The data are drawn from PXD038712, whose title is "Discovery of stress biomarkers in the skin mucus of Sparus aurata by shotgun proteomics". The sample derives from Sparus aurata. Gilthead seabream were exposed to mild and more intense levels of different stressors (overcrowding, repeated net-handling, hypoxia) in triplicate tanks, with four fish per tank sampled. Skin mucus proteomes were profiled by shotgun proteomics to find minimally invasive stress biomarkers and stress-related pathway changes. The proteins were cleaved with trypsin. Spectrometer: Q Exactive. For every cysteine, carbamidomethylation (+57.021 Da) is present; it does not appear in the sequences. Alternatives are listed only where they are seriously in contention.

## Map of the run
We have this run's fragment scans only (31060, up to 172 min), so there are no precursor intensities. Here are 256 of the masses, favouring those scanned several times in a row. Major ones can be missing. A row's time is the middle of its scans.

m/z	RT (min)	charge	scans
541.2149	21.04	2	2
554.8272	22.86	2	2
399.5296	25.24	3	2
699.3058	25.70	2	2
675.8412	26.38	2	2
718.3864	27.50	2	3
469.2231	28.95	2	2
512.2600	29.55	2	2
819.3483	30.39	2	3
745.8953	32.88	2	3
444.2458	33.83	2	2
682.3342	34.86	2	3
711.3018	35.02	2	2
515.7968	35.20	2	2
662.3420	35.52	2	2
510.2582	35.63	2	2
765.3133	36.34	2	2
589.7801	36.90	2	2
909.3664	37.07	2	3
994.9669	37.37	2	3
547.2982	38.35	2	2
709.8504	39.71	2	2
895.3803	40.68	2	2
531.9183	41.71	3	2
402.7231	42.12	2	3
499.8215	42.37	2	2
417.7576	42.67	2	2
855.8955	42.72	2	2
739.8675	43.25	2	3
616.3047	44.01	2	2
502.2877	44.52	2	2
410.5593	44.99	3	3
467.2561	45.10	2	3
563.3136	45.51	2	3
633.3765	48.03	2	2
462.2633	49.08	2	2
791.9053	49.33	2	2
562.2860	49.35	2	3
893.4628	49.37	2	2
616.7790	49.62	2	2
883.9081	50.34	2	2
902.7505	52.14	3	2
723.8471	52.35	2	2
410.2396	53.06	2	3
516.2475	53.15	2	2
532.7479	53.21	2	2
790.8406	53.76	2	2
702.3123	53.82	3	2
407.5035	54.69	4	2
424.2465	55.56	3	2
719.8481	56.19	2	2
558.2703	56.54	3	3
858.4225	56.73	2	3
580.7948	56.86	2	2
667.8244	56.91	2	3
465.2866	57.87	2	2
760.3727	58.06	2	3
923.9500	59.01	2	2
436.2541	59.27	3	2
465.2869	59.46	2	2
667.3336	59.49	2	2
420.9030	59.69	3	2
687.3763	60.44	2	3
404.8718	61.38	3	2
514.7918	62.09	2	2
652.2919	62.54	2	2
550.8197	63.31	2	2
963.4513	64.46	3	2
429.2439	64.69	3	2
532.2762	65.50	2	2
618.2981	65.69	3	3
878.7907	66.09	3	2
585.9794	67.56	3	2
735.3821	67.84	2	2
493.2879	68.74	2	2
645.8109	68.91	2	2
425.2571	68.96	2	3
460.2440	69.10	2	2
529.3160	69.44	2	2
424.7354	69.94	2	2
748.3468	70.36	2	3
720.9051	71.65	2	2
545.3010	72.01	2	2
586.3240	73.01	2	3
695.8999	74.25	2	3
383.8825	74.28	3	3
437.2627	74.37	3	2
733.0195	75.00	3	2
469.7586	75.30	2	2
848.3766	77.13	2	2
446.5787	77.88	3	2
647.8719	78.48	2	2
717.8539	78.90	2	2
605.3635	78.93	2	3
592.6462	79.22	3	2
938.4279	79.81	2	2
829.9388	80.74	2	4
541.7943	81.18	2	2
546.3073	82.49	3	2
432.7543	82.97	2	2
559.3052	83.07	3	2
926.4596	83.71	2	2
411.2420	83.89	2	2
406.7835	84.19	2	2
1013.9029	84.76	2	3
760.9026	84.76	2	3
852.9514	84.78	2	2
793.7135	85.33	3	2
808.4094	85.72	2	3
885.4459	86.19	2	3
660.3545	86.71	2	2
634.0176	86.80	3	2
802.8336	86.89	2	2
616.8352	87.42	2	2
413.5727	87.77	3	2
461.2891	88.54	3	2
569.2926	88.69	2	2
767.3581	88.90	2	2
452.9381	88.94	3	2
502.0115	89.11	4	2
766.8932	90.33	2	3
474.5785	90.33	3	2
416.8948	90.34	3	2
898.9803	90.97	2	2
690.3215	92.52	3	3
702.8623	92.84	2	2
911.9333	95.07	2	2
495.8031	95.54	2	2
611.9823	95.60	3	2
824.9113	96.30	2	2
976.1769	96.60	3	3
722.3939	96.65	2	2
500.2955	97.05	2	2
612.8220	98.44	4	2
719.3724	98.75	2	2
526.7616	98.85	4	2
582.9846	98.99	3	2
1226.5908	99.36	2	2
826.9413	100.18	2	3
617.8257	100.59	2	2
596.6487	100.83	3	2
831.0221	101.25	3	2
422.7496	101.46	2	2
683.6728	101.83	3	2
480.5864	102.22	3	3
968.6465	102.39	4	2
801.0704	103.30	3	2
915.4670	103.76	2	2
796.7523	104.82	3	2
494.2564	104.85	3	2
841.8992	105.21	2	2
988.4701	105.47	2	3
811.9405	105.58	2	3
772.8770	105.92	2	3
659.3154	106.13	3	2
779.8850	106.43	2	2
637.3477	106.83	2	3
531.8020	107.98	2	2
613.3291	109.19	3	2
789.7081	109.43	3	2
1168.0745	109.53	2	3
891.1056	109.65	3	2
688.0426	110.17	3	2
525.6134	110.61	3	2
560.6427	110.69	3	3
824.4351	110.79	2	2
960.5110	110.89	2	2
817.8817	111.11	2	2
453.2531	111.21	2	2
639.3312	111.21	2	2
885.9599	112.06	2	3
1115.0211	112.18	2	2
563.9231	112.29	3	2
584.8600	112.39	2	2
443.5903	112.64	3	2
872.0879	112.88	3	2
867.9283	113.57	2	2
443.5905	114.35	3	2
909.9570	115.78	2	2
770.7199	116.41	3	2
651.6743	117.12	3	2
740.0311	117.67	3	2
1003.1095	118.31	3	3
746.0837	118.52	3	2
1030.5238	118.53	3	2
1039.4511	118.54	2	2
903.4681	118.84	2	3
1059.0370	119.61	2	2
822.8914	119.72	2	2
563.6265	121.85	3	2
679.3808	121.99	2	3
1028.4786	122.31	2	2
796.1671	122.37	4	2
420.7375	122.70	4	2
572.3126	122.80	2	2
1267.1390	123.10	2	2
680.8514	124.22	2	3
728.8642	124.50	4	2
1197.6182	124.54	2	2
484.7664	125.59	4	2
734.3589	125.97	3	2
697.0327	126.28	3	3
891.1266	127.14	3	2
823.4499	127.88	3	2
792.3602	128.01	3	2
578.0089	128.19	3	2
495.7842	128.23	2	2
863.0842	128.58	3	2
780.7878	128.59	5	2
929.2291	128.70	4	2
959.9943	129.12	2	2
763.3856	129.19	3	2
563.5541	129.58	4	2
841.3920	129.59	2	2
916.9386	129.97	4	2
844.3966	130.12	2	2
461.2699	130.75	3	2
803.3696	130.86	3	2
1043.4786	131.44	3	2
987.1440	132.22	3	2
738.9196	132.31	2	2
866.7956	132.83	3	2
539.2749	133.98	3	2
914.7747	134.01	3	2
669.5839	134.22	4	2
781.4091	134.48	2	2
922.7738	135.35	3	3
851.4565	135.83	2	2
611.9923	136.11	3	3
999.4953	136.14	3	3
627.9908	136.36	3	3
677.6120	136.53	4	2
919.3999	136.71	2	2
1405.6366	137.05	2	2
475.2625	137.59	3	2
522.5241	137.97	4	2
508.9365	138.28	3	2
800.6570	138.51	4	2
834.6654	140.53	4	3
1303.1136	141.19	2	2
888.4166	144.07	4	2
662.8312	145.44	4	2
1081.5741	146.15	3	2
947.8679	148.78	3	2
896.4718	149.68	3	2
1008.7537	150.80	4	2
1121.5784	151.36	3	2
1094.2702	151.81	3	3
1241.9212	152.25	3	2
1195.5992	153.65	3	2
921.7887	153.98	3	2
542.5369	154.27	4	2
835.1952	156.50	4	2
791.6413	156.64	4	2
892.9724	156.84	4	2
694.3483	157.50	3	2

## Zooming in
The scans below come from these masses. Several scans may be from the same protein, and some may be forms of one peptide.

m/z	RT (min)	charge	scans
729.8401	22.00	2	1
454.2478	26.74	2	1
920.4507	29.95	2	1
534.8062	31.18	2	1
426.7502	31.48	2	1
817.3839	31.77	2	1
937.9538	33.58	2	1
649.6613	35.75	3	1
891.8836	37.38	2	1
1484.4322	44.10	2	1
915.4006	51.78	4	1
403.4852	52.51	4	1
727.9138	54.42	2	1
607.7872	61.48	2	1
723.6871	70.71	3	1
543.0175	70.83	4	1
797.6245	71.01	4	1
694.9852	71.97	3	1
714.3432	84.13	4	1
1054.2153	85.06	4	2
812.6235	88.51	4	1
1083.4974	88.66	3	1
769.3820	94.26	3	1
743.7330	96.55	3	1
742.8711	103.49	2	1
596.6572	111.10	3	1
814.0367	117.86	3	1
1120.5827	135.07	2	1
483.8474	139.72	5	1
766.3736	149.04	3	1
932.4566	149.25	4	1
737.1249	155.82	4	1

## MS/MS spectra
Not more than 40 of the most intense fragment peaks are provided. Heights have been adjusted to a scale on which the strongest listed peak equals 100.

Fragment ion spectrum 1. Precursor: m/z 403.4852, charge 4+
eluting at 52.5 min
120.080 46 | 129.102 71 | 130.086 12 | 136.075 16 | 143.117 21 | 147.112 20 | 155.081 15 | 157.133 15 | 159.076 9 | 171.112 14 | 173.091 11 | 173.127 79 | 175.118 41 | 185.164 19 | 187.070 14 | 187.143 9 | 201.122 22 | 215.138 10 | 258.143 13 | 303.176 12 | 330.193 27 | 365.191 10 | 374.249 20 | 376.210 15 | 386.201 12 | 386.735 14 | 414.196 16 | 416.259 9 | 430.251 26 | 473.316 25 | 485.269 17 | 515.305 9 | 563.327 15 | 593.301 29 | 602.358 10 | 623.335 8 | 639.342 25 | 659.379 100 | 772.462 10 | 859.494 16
Call: VKGEAPGLSIGEVAKR
Estimated probability: 0.99
Source protein: High mobility group-T protein-like (LOC115594324, A0A671YGC2)
Assignments: 175.118 -> y1, 258.143 -> int(GLS), 330.193 -> y6^2, 374.249 -> y3, 386.201 -> int(KGEA), 386.735 -> y7^2, 430.251 -> y8^2, 473.316 -> y4, 485.269 -> b5, 515.305 -> y10^2, 602.358 -> y5, 639.342 -> b7, 659.379 -> y6, 772.462 -> y7, 859.494 -> y8

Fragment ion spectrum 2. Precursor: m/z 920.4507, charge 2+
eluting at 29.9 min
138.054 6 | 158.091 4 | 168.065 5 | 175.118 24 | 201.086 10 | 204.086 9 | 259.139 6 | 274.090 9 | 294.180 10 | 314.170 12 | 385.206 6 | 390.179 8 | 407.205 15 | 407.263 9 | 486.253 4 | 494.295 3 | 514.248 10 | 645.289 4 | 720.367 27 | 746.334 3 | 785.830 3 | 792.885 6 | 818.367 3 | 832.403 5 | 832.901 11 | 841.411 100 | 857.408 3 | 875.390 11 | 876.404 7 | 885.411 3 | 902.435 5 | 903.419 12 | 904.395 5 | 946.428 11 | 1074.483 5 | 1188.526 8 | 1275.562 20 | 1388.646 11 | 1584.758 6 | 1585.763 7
Call: none found

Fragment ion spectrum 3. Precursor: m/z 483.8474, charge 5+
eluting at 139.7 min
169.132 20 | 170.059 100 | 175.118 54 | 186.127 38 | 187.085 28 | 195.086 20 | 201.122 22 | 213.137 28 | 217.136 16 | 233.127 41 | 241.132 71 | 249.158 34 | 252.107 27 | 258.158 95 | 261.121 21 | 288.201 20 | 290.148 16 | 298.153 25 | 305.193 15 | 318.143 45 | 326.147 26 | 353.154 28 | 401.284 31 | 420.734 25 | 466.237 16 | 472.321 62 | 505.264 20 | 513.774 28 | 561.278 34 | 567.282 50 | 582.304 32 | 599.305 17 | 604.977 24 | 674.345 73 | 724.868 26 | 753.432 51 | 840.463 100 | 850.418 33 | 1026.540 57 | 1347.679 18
Call: WVGPYIGGHTPSHWSGSHAILR
Estimated probability: 0.99
Source protein: Protein-glutamine gamma-glutamyltransferase 2 (A0A671URP0)
Assignments: 175.118 -> y1, 195.086 -> int(GH), 233.127 -> int(PY-CO), 252.107 -> int(GGH), 258.158 -> a2, 261.121 -> int(PY), 288.201 -> y2, 305.193 -> y5^2, 318.143 -> int(GPY), 353.154 -> int(GGHT), 401.284 -> y3, 420.734 -> y8^2, 472.321 -> y4, 505.264 -> y9-NH3^2, 513.774 -> y9^2, 567.282 -> y16^3, 582.304 -> y10^2, 604.977 -> y17^3, 674.345 -> y12^2, 724.868 -> y13^2, 753.432 -> y7, 840.463 -> y8, 850.418 -> y16^2, 1026.540 -> y9, 1347.679 -> y12

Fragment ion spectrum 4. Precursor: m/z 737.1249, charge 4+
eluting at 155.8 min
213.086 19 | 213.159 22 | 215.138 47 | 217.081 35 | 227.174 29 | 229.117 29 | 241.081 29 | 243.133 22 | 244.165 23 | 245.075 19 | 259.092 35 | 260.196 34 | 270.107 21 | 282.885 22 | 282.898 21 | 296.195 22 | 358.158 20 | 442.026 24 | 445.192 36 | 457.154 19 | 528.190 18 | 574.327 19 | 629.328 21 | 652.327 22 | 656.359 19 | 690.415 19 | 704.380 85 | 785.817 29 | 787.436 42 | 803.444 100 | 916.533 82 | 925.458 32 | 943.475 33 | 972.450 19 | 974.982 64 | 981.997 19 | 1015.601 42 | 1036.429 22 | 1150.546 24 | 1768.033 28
Call: ITVENVASEIEEAEEDTAVLVSEEVLK
Estimated probability: 0.90
Source protein: Trichohyalin-like (LOC115580185, A0A671TIU8)
Assignments: 215.138 -> b2, 260.196 -> y2, 296.195 -> b3-H2O, 358.158 -> int(EEV), 445.192 -> int(VSEE), 656.359 -> b6, 704.380 -> y6, 803.444 -> y7, 916.533 -> y8, 925.458 -> b9-H2O, 943.475 -> b9, 1015.601 -> y9

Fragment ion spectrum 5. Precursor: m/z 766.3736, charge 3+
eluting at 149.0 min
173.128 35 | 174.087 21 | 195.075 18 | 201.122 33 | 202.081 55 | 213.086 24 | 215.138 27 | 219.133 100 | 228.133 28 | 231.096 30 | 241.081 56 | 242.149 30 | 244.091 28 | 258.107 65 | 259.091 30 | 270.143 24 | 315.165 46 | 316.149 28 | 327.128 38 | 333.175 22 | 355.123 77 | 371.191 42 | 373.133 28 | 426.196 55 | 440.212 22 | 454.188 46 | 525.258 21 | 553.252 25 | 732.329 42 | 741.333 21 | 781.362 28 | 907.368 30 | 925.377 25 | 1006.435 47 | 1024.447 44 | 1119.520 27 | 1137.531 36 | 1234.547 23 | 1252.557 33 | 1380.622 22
Call: EENVGMHQVLDQTLQELNSL
Estimated probability: 0.99
Source protein: Tropomyosin 4b (tpm4b, A0A671YYI6)
Assignments: 174.087 -> int(NS-CO), 201.122 -> y2-H2O, 202.081 -> int(NS), 215.138 -> int(TL), 219.133 -> y2, 228.133 -> int(QV), 231.096 -> a2, 241.081 -> b2-H2O, 242.149 -> int(LQ), 244.091 -> int(EN), 258.107 -> int(QE), 259.091 -> b2, 315.165 -> y3-H2O, 316.149 -> y3-NH3, 333.175 -> y3, 355.123 -> b3-H2O, 371.191 -> int(LQE), 373.133 -> b3, 454.188 -> b4-H2O, 732.329 -> b13-H2O^2, 741.333 -> b13^2, 907.368 -> b8-H2O, 925.377 -> b8, 1006.435 -> b9-H2O, 1024.447 -> b9, 1119.520 -> b10-H2O, 1137.531 -> b10, 1234.547 -> b11-H2O, 1252.557 -> b11, 1380.622 -> b12

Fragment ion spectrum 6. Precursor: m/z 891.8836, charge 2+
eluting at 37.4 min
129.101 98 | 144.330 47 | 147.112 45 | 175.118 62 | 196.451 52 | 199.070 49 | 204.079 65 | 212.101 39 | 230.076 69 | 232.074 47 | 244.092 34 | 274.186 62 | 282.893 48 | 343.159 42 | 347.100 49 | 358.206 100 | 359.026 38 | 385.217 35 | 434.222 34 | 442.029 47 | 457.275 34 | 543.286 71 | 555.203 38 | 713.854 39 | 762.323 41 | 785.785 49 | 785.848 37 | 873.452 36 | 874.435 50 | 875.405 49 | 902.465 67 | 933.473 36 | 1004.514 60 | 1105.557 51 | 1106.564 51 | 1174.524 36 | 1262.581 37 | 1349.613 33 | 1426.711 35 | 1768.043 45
Call: CADDSETANYISAHTK
Estimated probability: 0.99
Source protein: RBR-type E3 ubiquitin transferase (ARIH2, A0A671YYI2)
Assignments: 129.101 -> y1-H2O, 147.112 -> y1, 204.079 -> a2, 232.074 -> b2, 347.100 -> b3, 385.217 -> y3, 543.286 -> y5, 933.473 -> y8, 1004.514 -> y9, 1105.557 -> y10, 1106.564 -> y10+i

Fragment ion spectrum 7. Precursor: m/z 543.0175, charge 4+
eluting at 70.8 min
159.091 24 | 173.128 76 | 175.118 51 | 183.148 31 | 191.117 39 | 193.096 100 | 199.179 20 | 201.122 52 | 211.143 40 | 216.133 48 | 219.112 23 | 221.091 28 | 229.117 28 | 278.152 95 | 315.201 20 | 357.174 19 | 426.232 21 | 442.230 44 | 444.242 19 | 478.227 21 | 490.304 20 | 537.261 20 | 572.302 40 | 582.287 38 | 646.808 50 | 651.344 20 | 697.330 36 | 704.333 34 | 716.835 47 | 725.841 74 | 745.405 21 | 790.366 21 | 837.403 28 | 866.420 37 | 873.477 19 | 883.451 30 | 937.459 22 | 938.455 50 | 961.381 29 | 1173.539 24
Call: SKVEQFGTEEDRASDLVMK
Estimated probability: 0.99
Source protein: UDP-glucose ceramide glucosyltransferase-like 1 (UGGT1, A0A671YMB6)
Assignments: 216.133 -> b2, 278.152 -> y2, 315.201 -> b3, 357.174 -> int(VEQ), 426.232 -> b4-H2O, 444.242 -> b4, 490.304 -> y4, 572.302 -> b5, 582.287 -> y10^2, 646.808 -> y11^2, 697.330 -> y12^2, 716.835 -> y13-H2O^2, 725.841 -> y13^2, 790.366 -> y14-H2O^2

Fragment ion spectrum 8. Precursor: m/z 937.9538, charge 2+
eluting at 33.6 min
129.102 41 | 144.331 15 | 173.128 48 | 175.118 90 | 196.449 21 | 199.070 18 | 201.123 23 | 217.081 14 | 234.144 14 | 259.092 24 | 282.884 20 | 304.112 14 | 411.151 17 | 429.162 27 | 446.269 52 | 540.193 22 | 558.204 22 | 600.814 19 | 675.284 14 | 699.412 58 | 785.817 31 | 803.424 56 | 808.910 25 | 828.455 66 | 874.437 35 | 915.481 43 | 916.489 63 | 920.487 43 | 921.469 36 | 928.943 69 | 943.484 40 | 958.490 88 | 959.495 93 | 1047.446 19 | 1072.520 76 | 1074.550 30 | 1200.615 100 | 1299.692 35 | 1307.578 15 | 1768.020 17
Call: EETSEVKEDEPTVQVR
Estimated probability: 0.99
Source protein: Trichohyalin-like (LOC115580185, A0A671TIU8)
Assignments: 173.128 -> int(TV-CO), 175.118 -> y1, 199.070 -> int(SE-H2O), 201.123 -> int(TV), 217.081 -> int(SE), 259.092 -> b2, 429.162 -> b4-H2O, 558.204 -> b5-H2O, 600.814 -> y10^2, 675.284 -> b6, 699.412 -> y6, 808.910 -> y14^2, 828.455 -> y7, 928.943 -> precursor-H2O^2, 943.484 -> y8, 1047.446 -> b9, 1072.520 -> y9, 1200.615 -> y10, 1299.692 -> y11

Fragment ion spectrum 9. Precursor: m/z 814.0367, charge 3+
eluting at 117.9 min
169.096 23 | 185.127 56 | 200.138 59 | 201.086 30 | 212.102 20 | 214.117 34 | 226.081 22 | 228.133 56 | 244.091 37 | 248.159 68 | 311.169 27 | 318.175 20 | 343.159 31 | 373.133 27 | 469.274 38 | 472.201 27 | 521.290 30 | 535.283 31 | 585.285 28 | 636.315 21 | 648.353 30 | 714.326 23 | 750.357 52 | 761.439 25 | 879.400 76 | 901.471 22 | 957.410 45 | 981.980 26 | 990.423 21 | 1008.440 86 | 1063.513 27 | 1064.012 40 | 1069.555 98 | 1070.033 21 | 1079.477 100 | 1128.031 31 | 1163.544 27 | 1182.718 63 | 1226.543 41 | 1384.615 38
Call: VNEELENEVSAFAEENDSSVTK
Estimated probability: 0.99
Source protein: Trichohyalin-like (LOC115580185, A0A671TIU8)
Assignments: 201.086 -> int(AE), 214.117 -> b2, 226.081 -> int(NE-H2O), 244.091 -> int(NE), 248.159 -> y2, 343.159 -> b3, 373.133 -> int(NEE), 472.201 -> b4, 521.290 -> y5, 585.285 -> b5, 636.315 -> y6, 714.326 -> b6, 750.357 -> y7, 879.400 -> y8, 957.410 -> b8, 990.423 -> y9-H2O, 1008.440 -> y9, 1079.477 -> y10, 1226.543 -> y11, 1384.615 -> y13

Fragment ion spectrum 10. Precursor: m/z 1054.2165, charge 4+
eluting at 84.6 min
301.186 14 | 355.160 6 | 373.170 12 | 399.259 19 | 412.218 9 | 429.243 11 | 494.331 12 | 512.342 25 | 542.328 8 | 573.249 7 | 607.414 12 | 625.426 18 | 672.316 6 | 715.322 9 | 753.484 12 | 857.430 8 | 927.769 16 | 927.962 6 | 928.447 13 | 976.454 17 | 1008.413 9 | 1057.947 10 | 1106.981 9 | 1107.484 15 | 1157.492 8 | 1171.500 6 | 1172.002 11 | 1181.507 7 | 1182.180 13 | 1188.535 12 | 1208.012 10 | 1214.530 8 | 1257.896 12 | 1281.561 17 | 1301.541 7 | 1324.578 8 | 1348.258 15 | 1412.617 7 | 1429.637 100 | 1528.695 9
Call: TAAEAEVEQQEEATKQEETMADEHVPGSPDGIENTEGEK
Estimated probability: 0.60
Other contenders: other - 0.40
Source protein: Trichohyalin-like (LOC115580185, A0A671TIU8), if the peptide is right
Assignments: 301.186 -> int(ATK), 355.160 -> b4-H2O, 373.170 -> b4, 429.243 -> int(ATKQ), 573.249 -> b6, 672.316 -> b7, 715.322 -> y14^2, 976.454 -> y9, 1106.981 -> y21^2, 1107.484 -> y21^2+i, 1171.500 -> y22^2, 1172.002 -> y22^2+i, 1181.507 -> y32^3, 1188.535 -> y11, 1214.530 -> y33^3, 1412.617 -> y14-NH3, 1429.637 -> y14, 1528.695 -> y15

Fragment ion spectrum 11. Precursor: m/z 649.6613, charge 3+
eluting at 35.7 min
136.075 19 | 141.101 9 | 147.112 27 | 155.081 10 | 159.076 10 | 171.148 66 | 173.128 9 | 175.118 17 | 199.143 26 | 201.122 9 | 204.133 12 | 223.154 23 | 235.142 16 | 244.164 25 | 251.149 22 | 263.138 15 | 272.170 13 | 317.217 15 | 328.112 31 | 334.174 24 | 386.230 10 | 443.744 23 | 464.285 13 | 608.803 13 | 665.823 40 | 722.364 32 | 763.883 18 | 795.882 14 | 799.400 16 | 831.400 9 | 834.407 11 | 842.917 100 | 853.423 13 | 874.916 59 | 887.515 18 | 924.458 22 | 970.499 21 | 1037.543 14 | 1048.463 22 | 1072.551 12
Call: VVSAM(ox)INSQDDRGVVQGR
Estimated probability: 0.99
Source protein: Protein-glutamine gamma-glutamyltransferase 2 (A0A671URP0)
Assignments: 171.148 -> a2, 175.118 -> y1, 199.143 -> b2, 386.230 -> y7^2, 443.744 -> y8^2, 608.803 -> y11^2, 665.823 -> y12^2, 722.364 -> y13^2, 763.883 -> y14-CH4SO^2, 795.882 -> y14^2, 799.400 -> y15-CH4SO^2, 831.400 -> y15^2, 842.917 -> y16-CH4SO^2, 874.916 -> y16^2, 924.458 -> y17^2

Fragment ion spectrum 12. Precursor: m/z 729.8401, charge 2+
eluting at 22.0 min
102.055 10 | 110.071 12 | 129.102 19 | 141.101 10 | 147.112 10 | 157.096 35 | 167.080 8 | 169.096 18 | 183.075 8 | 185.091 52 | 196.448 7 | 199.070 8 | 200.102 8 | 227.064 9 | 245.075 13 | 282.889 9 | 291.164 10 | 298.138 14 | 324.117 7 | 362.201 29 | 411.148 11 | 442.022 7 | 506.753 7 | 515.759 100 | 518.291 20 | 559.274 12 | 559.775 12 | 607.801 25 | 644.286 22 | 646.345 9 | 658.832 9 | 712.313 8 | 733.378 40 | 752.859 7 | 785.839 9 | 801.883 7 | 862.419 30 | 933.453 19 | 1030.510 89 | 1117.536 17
Call: EDPSPAESQGVAGSK
Estimated probability: 0.99
Source protein: Filamin binding LIM protein 1 (FBLIM1, A0A671YM98)
Assignments: 102.055 -> a1, 129.102 -> y1-H2O, 141.101 -> int(PA-CO), 147.112 -> y1, 157.096 -> int(GV), 167.080 -> int(PS-H2O), 169.096 -> int(PA), 185.091 -> int(PS), 227.064 -> b2-H2O, 245.075 -> b2, 291.164 -> y3, 298.138 -> int(PAE), 324.117 -> b3-H2O, 362.201 -> y4, 411.148 -> b4-H2O, 506.753 -> y11-H2O^2, 515.759 -> y11^2, 518.291 -> y6, 559.274 -> y12^2, 559.775 -> y12^2+i, 607.801 -> y13^2, 646.345 -> y7, 733.378 -> y8, 862.419 -> y9, 933.453 -> y10, 1030.510 -> y11, 1117.536 -> y12

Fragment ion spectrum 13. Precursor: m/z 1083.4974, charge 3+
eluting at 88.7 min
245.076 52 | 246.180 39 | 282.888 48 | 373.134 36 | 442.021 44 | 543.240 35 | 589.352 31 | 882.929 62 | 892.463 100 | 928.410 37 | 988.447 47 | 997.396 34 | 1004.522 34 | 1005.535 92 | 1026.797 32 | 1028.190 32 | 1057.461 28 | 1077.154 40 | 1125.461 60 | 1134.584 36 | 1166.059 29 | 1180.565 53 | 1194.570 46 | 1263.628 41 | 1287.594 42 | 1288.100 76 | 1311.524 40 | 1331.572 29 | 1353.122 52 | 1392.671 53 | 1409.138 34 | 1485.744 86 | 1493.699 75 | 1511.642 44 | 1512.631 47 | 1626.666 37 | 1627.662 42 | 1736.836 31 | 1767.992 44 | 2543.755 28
Call: AVDEQMGEHQGETVDKTEEEISTDELTVK via the M+1 peak
Estimated probability: 0.99
Source protein: Trichohyalin-like (LOC115580185, A0A671TIU8)
Assignments: 245.076 -> int(DE), 246.180 -> y2, 373.134 -> int(DEQ), 543.240 -> b5, 589.352 -> y5, 892.463 -> y8, 928.410 -> b17^2, 997.396 -> b9, 1005.535 -> y9, 1057.461 -> b19^2, 1077.154 -> precursor-H2O^3, 1125.461 -> b10, 1134.584 -> y10, 1194.570 -> y21^2, 1263.628 -> y11, 1287.594 -> y23^2, 1288.100 -> y23^2+i, 1311.524 -> b12, 1353.122 -> y24^2, 1392.671 -> y12, 1493.699 -> y13, 1511.642 -> b14, 1626.666 -> b15, 1627.662 -> b15+i, 1736.836 -> y15

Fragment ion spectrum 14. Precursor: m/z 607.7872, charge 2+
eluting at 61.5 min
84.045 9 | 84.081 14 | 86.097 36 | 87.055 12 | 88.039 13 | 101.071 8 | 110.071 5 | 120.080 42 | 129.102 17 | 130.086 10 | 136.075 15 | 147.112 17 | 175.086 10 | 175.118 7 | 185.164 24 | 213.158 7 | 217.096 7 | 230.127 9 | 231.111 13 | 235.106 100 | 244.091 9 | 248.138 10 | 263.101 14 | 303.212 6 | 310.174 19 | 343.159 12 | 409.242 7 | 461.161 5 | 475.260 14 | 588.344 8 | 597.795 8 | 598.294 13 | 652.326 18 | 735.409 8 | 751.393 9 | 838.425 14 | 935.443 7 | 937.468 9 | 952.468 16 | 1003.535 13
Call: DFNSVNEVYK
Estimated probability: 0.99
Source protein: 2-iminobutanoate/2-iminopropanoate deaminase (RIDA, A0A671TWX8)
Assignments: 84.045 -> immonium E-H2O, 84.081 -> immonium K-NH3, 87.055 -> immonium N, 88.039 -> a1, 120.080 -> immonium F, 129.102 -> y1-H2O, 130.086 -> y1-NH3, 136.075 -> immonium Y, 147.112 -> y1, 235.106 -> a2, 244.091 -> int(NE), 263.101 -> b2, 310.174 -> y2, 343.159 -> int(VNE), 409.242 -> y3, 652.326 -> y5, 751.393 -> y6, 838.425 -> y7, 935.443 -> y8-NH3, 952.468 -> y8

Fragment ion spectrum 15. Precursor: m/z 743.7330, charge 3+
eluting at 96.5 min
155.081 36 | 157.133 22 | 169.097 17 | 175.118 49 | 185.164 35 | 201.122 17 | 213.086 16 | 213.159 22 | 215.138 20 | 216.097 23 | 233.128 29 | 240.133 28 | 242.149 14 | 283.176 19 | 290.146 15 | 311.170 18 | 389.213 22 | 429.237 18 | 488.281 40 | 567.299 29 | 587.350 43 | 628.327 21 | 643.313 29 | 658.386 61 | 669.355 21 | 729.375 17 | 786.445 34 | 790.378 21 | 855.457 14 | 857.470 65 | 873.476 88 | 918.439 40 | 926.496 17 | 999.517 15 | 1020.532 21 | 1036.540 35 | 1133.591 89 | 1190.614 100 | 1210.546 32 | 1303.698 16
Call: IVNTTSAPAAIGPYSQAVVVDR
Estimated probability: 0.99
Source protein: 2-iminobutanoate/2-iminopropanoate deaminase (RIDA, A0A671TWX8)
Assignments: 155.081 -> int(GP), 169.097 -> int(AP), 175.118 -> y1, 185.164 -> a2, 213.159 -> b2, 216.097 -> int(NT), 240.133 -> int(APA), 242.149 -> int(AIG), 290.146 -> y2, 311.170 -> int(APAA), 389.213 -> y3, 488.281 -> y4, 567.299 -> y10^2, 587.350 -> y5, 658.386 -> y6, 669.355 -> b7-H2O, 786.445 -> y7, 855.457 -> b9, 873.476 -> y8, 926.496 -> b10, 1036.540 -> y9, 1133.591 -> y10, 1190.614 -> y11, 1303.698 -> y12

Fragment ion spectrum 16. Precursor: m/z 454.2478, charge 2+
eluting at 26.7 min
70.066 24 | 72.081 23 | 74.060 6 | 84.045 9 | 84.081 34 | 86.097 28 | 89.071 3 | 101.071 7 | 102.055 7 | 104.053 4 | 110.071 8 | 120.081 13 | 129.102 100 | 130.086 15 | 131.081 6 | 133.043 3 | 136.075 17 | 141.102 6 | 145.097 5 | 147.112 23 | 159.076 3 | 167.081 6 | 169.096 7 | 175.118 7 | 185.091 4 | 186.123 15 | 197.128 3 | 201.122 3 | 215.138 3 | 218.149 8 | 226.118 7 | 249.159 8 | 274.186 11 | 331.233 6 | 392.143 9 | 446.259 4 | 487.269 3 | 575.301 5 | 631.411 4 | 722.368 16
Call: GKFEDLAK
Estimated probability: 0.99
Source protein: High mobility group-T protein-like (LOC115594324, A0A671YGC2)
Assignments: 84.045 -> immonium E-H2O, 84.081 -> immonium K-NH3, 86.097 -> immonium L/I, 102.055 -> immonium E, 120.081 -> immonium F, 129.102 -> y1-H2O, 130.086 -> y1-NH3, 147.112 -> y1, 169.096 -> b2-NH3, 186.123 -> b2, 201.122 -> y2-NH3, 218.149 -> y2, 331.233 -> y3, 392.143 -> int(FED), 446.259 -> y4, 575.301 -> y5, 722.368 -> y6

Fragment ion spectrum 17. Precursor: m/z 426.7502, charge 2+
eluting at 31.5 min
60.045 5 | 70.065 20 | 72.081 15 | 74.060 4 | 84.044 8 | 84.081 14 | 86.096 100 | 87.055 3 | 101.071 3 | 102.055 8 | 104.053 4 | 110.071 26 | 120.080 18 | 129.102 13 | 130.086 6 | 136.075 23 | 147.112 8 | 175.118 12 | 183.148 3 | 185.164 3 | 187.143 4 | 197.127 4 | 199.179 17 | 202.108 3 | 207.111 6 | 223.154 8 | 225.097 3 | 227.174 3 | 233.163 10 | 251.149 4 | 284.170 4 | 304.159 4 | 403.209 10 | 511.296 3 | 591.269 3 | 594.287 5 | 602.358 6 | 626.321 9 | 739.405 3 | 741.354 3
Call: LLDLNHK
Estimated probability: 0.99
Source protein: Protein-glutamine gamma-glutamyltransferase 2 (A0A671URP0)
Assignments: 84.081 -> immonium K-NH3, 86.096 -> immonium L/I, 87.055 -> immonium N, 110.071 -> immonium H, 129.102 -> y1-H2O, 130.086 -> y1-NH3, 147.112 -> y1, 199.179 -> a2, 227.174 -> b2, 284.170 -> y2, 511.296 -> y4, 626.321 -> y5, 739.405 -> y6

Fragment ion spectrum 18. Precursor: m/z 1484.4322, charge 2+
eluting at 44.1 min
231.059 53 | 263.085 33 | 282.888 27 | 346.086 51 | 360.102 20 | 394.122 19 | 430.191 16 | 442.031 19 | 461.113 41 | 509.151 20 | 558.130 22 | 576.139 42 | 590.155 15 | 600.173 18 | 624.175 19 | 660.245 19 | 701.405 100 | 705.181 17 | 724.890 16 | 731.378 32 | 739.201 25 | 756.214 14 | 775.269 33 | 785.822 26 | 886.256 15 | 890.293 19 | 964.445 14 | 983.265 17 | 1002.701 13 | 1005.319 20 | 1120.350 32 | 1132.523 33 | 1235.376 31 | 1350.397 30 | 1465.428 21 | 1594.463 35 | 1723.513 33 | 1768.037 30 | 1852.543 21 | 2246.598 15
Call: KADDDDDDDDDDDEEEDDYDDDDDE
Estimated probability: 0.99
Source protein: High mobility group-T protein-like (LOC115594324, A0A671YGC2)
Assignments: 263.085 -> y2, 346.086 -> int(DDD), 360.102 -> y3-H2O, 394.122 -> int(DDY), 430.191 -> b4, 461.113 -> int(DDDD), 509.151 -> int(DDYD), 590.155 -> y5-H2O, 660.245 -> b6, 705.181 -> y6-H2O, 775.269 -> b7, 886.256 -> y7, 890.293 -> b8, 983.265 -> y8-H2O, 1005.319 -> b9, 1120.350 -> b10, 1235.376 -> b11, 1350.397 -> b12, 1465.428 -> b13, 1594.463 -> b14, 1723.513 -> b15, 1852.543 -> b16

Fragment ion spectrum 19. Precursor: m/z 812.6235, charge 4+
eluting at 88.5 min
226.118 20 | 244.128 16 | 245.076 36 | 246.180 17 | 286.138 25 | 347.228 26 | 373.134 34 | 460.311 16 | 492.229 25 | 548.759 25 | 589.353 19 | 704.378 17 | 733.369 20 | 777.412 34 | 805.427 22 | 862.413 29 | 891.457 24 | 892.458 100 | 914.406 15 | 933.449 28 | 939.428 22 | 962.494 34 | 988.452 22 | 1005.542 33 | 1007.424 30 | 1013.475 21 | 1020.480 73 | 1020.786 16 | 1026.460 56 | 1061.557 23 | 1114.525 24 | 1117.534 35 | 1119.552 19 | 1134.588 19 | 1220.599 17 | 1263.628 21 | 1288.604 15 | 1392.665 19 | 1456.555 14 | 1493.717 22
Call: AVDEQMGEHQGETVDKTEEEISTDELTVK
Estimated probability: 0.99
Source protein: Trichohyalin-like (LOC115580185, A0A671TIU8)
Assignments: 244.128 -> int(DK), 245.076 -> int(DE), 246.180 -> y2, 286.138 -> b3, 347.228 -> y3, 373.134 -> int(DEQ), 460.311 -> y4, 589.353 -> y5, 704.378 -> y6, 805.427 -> y7, 892.458 -> y8, 1005.542 -> y9, 1026.460 -> y27^3, 1117.534 -> y20-NH3^2, 1134.588 -> y10, 1263.628 -> y11, 1392.665 -> y12, 1493.717 -> y13
Looks chimeric with: AAETEDQPTDSQVVANPEQYIK [z=3] - 777.412 -> y6, 891.457 -> y7, 962.494 -> y8, 1061.557 -> y9

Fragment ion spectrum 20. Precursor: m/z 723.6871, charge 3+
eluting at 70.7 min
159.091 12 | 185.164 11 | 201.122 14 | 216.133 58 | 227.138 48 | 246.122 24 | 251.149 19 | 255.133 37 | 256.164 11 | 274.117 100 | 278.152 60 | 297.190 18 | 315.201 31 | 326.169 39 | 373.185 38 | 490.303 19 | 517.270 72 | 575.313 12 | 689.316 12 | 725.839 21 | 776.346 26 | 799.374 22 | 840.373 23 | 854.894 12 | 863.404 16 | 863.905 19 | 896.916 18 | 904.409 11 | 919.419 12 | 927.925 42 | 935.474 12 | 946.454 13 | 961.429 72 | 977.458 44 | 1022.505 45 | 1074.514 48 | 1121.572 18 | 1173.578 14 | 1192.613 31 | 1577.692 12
The same neutral mass as scan 7, in a different charge state and at about the same time. The peaks in common include scan 7's b2, b3, y2, y4 and y13^2.
Call: SKVEQFGTEEDRASDLVMK
Estimated probability: 0.90
Source protein: UDP-glucose ceramide glucosyltransferase-like 1 (UGGT1, A0A671YMB6)
Assignments: 216.133 -> b2, 278.152 -> y2, 297.190 -> b3-H2O, 315.201 -> b3, 490.303 -> y4, 725.839 -> y13^2, 799.374 -> y14^2, 840.373 -> b15^2, 854.894 -> y15-NH3^2, 863.404 -> y15^2, 863.905 -> y15^2+i, 896.916 -> b16^2, 919.419 -> y16-NH3^2, 927.925 -> y16^2, 946.454 -> b17^2, 977.458 -> y17^2

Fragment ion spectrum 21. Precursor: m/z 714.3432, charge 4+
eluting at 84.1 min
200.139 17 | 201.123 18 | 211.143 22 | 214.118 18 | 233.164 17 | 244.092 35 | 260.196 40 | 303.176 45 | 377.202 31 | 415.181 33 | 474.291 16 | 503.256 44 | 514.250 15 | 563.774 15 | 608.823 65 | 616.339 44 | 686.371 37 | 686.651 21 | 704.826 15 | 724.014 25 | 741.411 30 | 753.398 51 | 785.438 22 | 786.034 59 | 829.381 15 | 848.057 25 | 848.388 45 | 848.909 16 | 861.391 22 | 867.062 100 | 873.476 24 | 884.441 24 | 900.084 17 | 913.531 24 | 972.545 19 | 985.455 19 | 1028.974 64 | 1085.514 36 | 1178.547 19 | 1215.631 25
Call: GVVGGEGELSASDRGDLENQMHIAEQR
Estimated probability: 0.99
Source protein: RBR-type E3 ubiquitin transferase (ARIH2, A0A671YYI2)
Assignments: 201.123 -> int(LS), 214.118 -> int(VGG), 244.092 -> int(EN), 303.176 -> y2, 377.202 -> y6^2, 415.181 -> int(GDLE), 503.256 -> y4, 563.774 -> y9^2, 616.339 -> y5, 724.014 -> y19^3, 753.398 -> y6, 786.034 -> y21^3, 848.057 -> y23^3, 848.388 -> y23^3+i, 848.909 -> y14^2, 867.062 -> y24^3, 884.441 -> y7, 900.084 -> y25^3, 985.455 -> y17^2, 1028.974 -> y18^2, 1085.514 -> y19^2, 1178.547 -> y21^2

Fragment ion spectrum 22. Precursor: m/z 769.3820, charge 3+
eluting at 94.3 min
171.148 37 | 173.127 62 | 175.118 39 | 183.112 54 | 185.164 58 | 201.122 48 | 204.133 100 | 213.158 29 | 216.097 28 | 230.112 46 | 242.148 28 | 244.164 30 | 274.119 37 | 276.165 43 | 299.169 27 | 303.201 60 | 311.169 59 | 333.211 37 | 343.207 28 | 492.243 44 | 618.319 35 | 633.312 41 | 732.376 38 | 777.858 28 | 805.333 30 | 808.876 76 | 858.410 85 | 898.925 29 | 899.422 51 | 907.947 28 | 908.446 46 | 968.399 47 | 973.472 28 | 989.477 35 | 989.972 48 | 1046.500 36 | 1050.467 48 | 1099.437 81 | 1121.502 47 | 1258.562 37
Call: VTQYVVGLSTHATSEDWEVGK
Estimated probability: 0.99
Source protein: Trichohyalin-like (LOC115580185, A0A671TIU8)
Assignments: 173.127 -> a2, 183.112 -> b2-H2O, 201.122 -> b2, 204.133 -> y2, 230.112 -> int(TQ), 303.201 -> y3, 311.169 -> b3-H2O, 492.243 -> b4, 618.319 -> y5, 808.876 -> y15^2, 858.410 -> y16^2, 907.947 -> y17^2, 908.446 -> y17^2+i, 989.477 -> y18^2, 989.972 -> y18^2+i, 1050.467 -> y9, 1121.502 -> y10, 1258.562 -> y11

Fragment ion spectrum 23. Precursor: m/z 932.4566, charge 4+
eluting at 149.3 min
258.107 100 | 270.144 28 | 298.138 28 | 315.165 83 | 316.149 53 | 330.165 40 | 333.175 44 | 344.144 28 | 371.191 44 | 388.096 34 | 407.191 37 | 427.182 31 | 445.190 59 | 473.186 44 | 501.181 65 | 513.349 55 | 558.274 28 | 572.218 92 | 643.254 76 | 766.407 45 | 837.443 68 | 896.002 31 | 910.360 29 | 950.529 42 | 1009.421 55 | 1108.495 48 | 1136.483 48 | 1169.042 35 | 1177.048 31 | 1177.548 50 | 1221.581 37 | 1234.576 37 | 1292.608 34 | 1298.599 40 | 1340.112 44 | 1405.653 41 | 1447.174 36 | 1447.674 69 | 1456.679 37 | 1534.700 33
Call: TIDDLEENLSTAKEENVGMHQVLDQTLQELNSL
Estimated probability: 0.60
Other contenders: other - 0.40
Source protein: Tropomyosin 4b (tpm4b, A0A671YYI6), if the peptide is right
Assignments: 315.165 -> y3-H2O, 316.149 -> y3-NH3, 330.165 -> b3, 333.175 -> y3, 344.144 -> int(IDD), 371.191 -> int(LQE), 427.182 -> b4-H2O, 445.190 -> b4, 473.186 -> int(DDLE), 558.274 -> b5, 1405.653 -> b25^2, 1447.174 -> b26-H2O^2, 1447.674 -> b26-NH3^2

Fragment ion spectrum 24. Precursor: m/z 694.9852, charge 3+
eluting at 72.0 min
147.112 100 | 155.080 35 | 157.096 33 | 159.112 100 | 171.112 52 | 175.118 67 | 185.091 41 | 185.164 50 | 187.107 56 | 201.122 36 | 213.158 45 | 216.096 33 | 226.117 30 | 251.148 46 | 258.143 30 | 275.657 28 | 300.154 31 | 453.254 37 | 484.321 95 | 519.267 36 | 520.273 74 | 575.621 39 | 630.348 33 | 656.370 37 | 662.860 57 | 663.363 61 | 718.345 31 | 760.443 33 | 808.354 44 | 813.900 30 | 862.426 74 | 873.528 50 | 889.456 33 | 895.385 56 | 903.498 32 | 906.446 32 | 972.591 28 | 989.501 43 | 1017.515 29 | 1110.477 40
Call: LGEM(ox)WNGTASEDKQPFEK
Estimated probability: 0.60
Other contenders: other - 0.40
Source protein: High mobility group-T protein-like (LOC115594324, A0A671YGC2), if the peptide is right
Assignments: 147.112 -> y1, 171.112 -> b2, 258.143 -> y2-H2O, 300.154 -> b3, 520.273 -> y4, 895.385 -> b16-H2O^2

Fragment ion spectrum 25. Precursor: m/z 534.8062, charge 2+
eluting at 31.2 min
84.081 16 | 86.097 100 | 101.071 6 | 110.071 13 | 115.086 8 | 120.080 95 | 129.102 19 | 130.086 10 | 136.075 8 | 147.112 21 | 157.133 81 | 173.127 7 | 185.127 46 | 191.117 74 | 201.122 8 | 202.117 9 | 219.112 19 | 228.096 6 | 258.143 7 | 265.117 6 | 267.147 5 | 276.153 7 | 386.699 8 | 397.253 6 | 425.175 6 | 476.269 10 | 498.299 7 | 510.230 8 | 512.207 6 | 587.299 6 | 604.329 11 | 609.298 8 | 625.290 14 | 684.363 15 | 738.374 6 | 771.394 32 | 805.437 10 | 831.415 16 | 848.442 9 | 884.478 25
Call: AILSGETHIK
Estimated probability: 0.99
Source protein: Protein-glutamine gamma-glutamyltransferase 2 (A0A671URP0)
Assignments: 84.081 -> immonium K-NH3, 86.097 -> immonium L/I, 110.071 -> immonium H, 129.102 -> y1-H2O, 130.086 -> y1-NH3, 147.112 -> y1, 157.133 -> a2, 173.127 -> int(LS-CO), 185.127 -> b2, 201.122 -> int(LS), 258.143 -> int(LSG), 397.253 -> y3, 425.175 -> int(GETH), 498.299 -> y4, 684.363 -> y6, 771.394 -> y7, 884.478 -> y8

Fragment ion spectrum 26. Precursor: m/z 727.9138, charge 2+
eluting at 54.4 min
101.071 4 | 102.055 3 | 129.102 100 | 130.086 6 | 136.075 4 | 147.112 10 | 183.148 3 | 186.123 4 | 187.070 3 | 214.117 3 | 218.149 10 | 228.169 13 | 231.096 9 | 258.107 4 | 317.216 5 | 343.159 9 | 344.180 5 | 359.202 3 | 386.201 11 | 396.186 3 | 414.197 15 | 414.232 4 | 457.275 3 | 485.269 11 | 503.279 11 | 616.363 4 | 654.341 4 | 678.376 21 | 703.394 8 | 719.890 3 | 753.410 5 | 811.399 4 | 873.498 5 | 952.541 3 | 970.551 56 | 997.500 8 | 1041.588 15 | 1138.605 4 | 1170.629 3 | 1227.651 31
Relative to scan 1, this peptide measures about 156.10 Da lighter. Shared peaks include scan 1's b5. Shifted by that mass: scan 1's y3 to 218.149 (y2 here), y4 to 317.216 (y3 here), y6 to 503.279 (y5 here), y7 to 616.363 (y6 here), y8 to 703.394 (y7 here).
Call: VKGEAPGLSIGEVAK
Estimated probability: 0.99
Source protein: High mobility group-T protein-like (LOC115594324, A0A671YGC2)
Assignments: 102.055 -> immonium E, 129.102 -> y1-H2O, 130.086 -> y1-NH3, 147.112 -> y1, 186.123 -> int(KG), 187.070 -> int(GE), 218.149 -> y2, 228.169 -> b2, 258.107 -> int(GEA), 317.216 -> y3, 386.201 -> int(KGEA), 414.232 -> b4, 457.275 -> a5, 485.269 -> b5, 503.279 -> y5, 616.363 -> y6, 678.376 -> y14^2, 703.394 -> y7, 873.498 -> y9, 952.541 -> b10, 970.551 -> y10, 1041.588 -> y11, 1138.605 -> b12, 1170.629 -> y12, 1227.651 -> y13

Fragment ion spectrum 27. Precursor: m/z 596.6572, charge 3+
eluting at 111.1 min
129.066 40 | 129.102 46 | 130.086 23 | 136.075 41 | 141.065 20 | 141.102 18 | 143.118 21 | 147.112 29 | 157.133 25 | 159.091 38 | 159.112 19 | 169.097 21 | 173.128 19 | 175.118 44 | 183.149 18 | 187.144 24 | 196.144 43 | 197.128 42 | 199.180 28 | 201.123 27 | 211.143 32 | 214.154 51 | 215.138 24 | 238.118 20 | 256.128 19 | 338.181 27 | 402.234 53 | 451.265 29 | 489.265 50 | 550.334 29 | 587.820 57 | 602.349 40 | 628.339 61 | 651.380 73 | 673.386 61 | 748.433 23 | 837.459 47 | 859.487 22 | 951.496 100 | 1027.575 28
Call: GTASIMSIPASVAISPSAK
Estimated probability: 0.90
Source protein: Protein-glutamine gamma-glutamyltransferase 2 (A0A671URP0)
Assignments: 129.102 -> y1-H2O, 130.086 -> y1-NH3, 141.065 -> b2-H2O, 147.112 -> y1, 201.123 -> y2-NH3, 238.118 -> int(PAS-H2O), 256.128 -> int(PAS), 402.234 -> y4, 489.265 -> y5, 602.349 -> y6, 673.386 -> y7, 859.487 -> y9, 1027.575 -> y11

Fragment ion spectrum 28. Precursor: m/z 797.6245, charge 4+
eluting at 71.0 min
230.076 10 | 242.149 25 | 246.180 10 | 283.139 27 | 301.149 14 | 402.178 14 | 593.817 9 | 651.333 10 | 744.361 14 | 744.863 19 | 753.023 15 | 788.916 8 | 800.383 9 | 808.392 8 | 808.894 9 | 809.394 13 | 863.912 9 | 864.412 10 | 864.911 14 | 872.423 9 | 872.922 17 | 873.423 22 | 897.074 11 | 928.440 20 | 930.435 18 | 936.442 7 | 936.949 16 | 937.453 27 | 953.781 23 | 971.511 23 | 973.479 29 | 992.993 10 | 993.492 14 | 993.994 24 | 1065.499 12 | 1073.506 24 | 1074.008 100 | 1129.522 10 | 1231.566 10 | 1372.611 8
Call: GDGVAVEELREEEGTEKQEEPGVEDTEVK
Estimated probability: 0.90
Source protein: Trichohyalin-like (LOC115580185, A0A671TIU8)
Assignments: 230.076 -> b3, 246.180 -> y2, 744.361 -> y13^2, 744.863 -> y13^2+i, 897.074 -> y23^3, 953.781 -> y25^3, 973.479 -> y9, 1231.566 -> y11

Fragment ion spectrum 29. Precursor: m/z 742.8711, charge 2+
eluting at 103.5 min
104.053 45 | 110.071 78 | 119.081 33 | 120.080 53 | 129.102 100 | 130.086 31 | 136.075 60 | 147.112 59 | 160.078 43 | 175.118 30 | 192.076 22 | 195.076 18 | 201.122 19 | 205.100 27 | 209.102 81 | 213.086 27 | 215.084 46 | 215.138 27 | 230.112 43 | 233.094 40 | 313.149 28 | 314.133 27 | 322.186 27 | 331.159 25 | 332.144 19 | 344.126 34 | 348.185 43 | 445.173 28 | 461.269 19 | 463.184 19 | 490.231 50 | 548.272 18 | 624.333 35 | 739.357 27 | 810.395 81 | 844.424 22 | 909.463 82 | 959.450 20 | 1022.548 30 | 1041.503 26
Call: MTETLVADYLNSK
Estimated probability: 0.99
Source protein: Eukaryotic translation initiation factor 4 gamma 2 (EIF4G2, A0A671XJ53)
Assignments: 104.053 -> immonium M, 129.102 -> y1-H2O, 130.086 -> y1-NH3, 136.075 -> immonium Y, 147.112 -> y1, 205.100 -> a2, 215.084 -> b2-H2O, 215.138 -> int(TL), 233.094 -> b2, 314.133 -> int(TET-H2O), 331.159 -> y3-NH3, 332.144 -> int(TET), 344.126 -> b3-H2O, 348.185 -> y3, 445.173 -> b4-H2O, 461.269 -> y4, 463.184 -> b4, 624.333 -> y5, 739.357 -> y6, 810.395 -> y7, 909.463 -> y8, 1022.548 -> y9

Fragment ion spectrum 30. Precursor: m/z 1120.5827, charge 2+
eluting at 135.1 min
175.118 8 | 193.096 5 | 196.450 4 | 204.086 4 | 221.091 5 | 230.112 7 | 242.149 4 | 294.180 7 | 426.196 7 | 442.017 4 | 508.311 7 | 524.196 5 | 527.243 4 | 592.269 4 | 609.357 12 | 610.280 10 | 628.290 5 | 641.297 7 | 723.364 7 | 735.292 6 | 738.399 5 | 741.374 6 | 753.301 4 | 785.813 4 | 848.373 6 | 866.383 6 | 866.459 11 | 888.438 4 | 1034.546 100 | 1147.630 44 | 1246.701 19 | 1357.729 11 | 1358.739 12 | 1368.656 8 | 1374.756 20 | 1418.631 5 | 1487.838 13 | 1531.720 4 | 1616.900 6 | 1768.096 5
Call: unknown

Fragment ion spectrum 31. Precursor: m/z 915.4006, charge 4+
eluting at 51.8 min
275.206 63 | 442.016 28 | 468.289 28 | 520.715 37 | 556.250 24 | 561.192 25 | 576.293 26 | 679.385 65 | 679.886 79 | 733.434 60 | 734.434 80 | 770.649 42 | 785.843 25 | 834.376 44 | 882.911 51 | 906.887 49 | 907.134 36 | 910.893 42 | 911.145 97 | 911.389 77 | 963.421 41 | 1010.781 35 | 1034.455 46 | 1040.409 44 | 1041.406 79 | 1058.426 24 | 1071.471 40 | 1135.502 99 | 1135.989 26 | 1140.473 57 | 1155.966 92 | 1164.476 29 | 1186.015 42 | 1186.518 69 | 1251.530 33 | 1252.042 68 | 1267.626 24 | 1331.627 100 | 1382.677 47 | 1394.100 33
Call: QQEEDNKGEVMTEEEVDHAEPVTAEEEEGDKK
Estimated probability: 0.90
Source protein: Trichohyalin-like (LOC115580185, A0A671TIU8)
Assignments: 275.206 -> y2, 520.715 -> b9-H2O^2, 576.293 -> y5, 834.376 -> y7, 910.893 -> precursor-H2O^4, 911.145 -> precursor-NH3^4, 911.389 -> b8-H2O, 963.421 -> y8, 1034.455 -> y9, 1040.409 -> b9-H2O, 1041.406 -> b9-NH3, 1058.426 -> b9, 1135.502 -> y10, 1140.473 -> b10-NH3, 1155.966 -> b20-NH3^2, 1164.476 -> b20^2, 1186.015 -> y21^2, 1186.518 -> y21^2+i, 1251.530 -> y22^2, 1252.042 -> y22^2+i, 1331.627 -> y12, 1394.100 -> y25^2

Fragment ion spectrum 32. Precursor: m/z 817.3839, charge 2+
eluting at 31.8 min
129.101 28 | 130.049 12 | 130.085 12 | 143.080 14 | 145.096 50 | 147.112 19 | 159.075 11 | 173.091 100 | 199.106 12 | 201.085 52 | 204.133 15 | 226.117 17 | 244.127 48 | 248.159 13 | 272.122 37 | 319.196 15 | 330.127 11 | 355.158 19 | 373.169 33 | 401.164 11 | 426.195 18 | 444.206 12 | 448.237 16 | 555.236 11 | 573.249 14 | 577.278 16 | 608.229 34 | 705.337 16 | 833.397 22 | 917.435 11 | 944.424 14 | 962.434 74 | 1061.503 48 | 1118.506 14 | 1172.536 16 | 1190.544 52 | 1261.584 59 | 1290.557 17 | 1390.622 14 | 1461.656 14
Call: TAAEAEVEQQEEATK
Estimated probability: 0.99
Source protein: Trichohyalin-like (LOC115580185, A0A671TIU8)
Assignments: 129.101 -> y1-H2O, 130.085 -> y1-NH3, 143.080 -> int(AA), 145.096 -> a2, 147.112 -> y1, 173.091 -> b2, 201.085 -> int(AE), 226.117 -> b3-H2O, 244.127 -> b3, 248.159 -> y2, 272.122 -> int(AAE), 319.196 -> y3, 330.127 -> int(EAE), 355.158 -> b4-H2O, 373.169 -> b4, 401.164 -> int(AEAE), 426.195 -> b5-H2O, 444.206 -> b5, 448.237 -> y4, 555.236 -> b6-H2O, 573.249 -> b6, 577.278 -> y5, 705.337 -> y6, 833.397 -> y7, 944.424 -> y8-H2O, 962.434 -> y8, 1061.503 -> y9, 1172.536 -> y10-H2O, 1190.544 -> y10, 1261.584 -> y11, 1390.622 -> y12, 1461.656 -> y13

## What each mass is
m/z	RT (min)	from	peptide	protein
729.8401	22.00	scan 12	EDPSPAESQGVAGSK	FBLIM1
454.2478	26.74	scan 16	GKFEDLAK	High mobility group-T protein-like (A0A671YGC2)
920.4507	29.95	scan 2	no label	-
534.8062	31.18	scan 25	AILSGETHIK	Protein-glutamine gamma-glutamyltransferase 2 (A0A671URP0)
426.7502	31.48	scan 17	LLDLNHK	Protein-glutamine gamma-glutamyltransferase 2 (A0A671URP0)
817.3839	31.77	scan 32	TAAEAEVEQQEEATK	Trichohyalin-like (A0A671TIU8)
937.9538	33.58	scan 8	EETSEVKEDEPTVQVR	Trichohyalin-like (A0A671TIU8)
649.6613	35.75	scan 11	VVSAM(ox)INSQDDRGVVQGR	Protein-glutamine gamma-glutamyltransferase 2 (A0A671URP0)
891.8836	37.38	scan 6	CADDSETANYISAHTK	ARIH2
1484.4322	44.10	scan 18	KADDDDDDDDDDDEEEDDYDDDDDE	High mobility group-T protein-like (A0A671YGC2)
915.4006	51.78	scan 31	QQEEDNKGEVMTEEEVDHAEPVTAEEEEGDKK	Trichohyalin-like (A0A671TIU8)
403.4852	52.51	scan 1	VKGEAPGLSIGEVAKR	High mobility group-T protein-like (A0A671YGC2)
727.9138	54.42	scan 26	VKGEAPGLSIGEVAK	High mobility group-T protein-like (A0A671YGC2)
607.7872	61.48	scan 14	DFNSVNEVYK	RIDA
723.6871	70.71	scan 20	SKVEQFGTEEDRASDLVMK	UGGT1
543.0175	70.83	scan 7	SKVEQFGTEEDRASDLVMK	UGGT1
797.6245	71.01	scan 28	GDGVAVEELREEEGTEKQEEPGVEDTEVK	Trichohyalin-like (A0A671TIU8)
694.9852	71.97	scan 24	LGEM(ox)WNGTASEDKQPFEK (uncertain)	High mobility group-T protein-like (A0A671YGC2), if the peptide is right
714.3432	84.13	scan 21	GVVGGEGELSASDRGDLENQMHIAEQR	ARIH2
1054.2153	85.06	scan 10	TAAEAEVEQQEEATKQEETMADEHVPGSPDGIENTEGEK (uncertain)	Trichohyalin-like (A0A671TIU8), if the peptide is right
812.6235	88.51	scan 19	AVDEQMGEHQGETVDKTEEEISTDELTVK	Trichohyalin-like (A0A671TIU8)
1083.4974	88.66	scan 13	AVDEQMGEHQGETVDKTEEEISTDELTVK via the M+1 peak	Trichohyalin-like (A0A671TIU8)
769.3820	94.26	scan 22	VTQYVVGLSTHATSEDWEVGK	Trichohyalin-like (A0A671TIU8)
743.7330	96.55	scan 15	IVNTTSAPAAIGPYSQAVVVDR	RIDA
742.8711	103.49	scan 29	MTETLVADYLNSK	EIF4G2
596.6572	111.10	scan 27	GTASIMSIPASVAISPSAK	Protein-glutamine gamma-glutamyltransferase 2 (A0A671URP0)
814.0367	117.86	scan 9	VNEELENEVSAFAEENDSSVTK	Trichohyalin-like (A0A671TIU8)
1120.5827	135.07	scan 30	no label	-
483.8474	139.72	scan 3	WVGPYIGGHTPSHWSGSHAILR	Protein-glutamine gamma-glutamyltransferase 2 (A0A671URP0)
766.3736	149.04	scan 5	EENVGMHQVLDQTLQELNSL	tpm4b
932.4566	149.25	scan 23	TIDDLEENLSTAKEENVGMHQVLDQTLQELNSL (uncertain)	tpm4b, if the peptide is right
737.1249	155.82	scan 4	ITVENVASEIEEAEEDTAVLVSEEVLK	Trichohyalin-like (A0A671TIU8)

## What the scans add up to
- Scans 1, 16, 18 and 26: 4 peptides of High mobility group-T protein-like (LOC115594324, A0A671YGC2). These scans cover residues 57-64, 112-127 and 182-206 of its 206 residues. Scan 24 may belong here too.
- Scans 3, 11, 17, 25 and 27: 5 peptides of Protein-glutamine gamma-glutamyltransferase 2 (A0A671URP0). These scans cover residues 73-91, 201-207, 228-267 and 385-394 of its 460 residues.
- Scans 4, 8, 9, 13, 19, 22, 28, 31 and 32: 8 peptides of Trichohyalin-like (LOC115580185, A0A671TIU8). These scans cover residues 458-484, 505-525, 586-607, 628-656, 677-705, 889-920, 1123-1137 and 1225-1240 of its 2747 residues. Scan 10 may belong here too.
- Scans 6 and 21: 2 peptides of RBR-type E3 ubiquitin transferase (ARIH2, A0A671YYI2). These scans cover residues 284-299 and 474-500 of its 511 residues.
- Scans 14 and 15: 2 peptides of 2-iminobutanoate/2-iminopropanoate deaminase (RIDA, A0A671TWX8). These scans cover residues 8-29 and 88-97 of its 135 residues.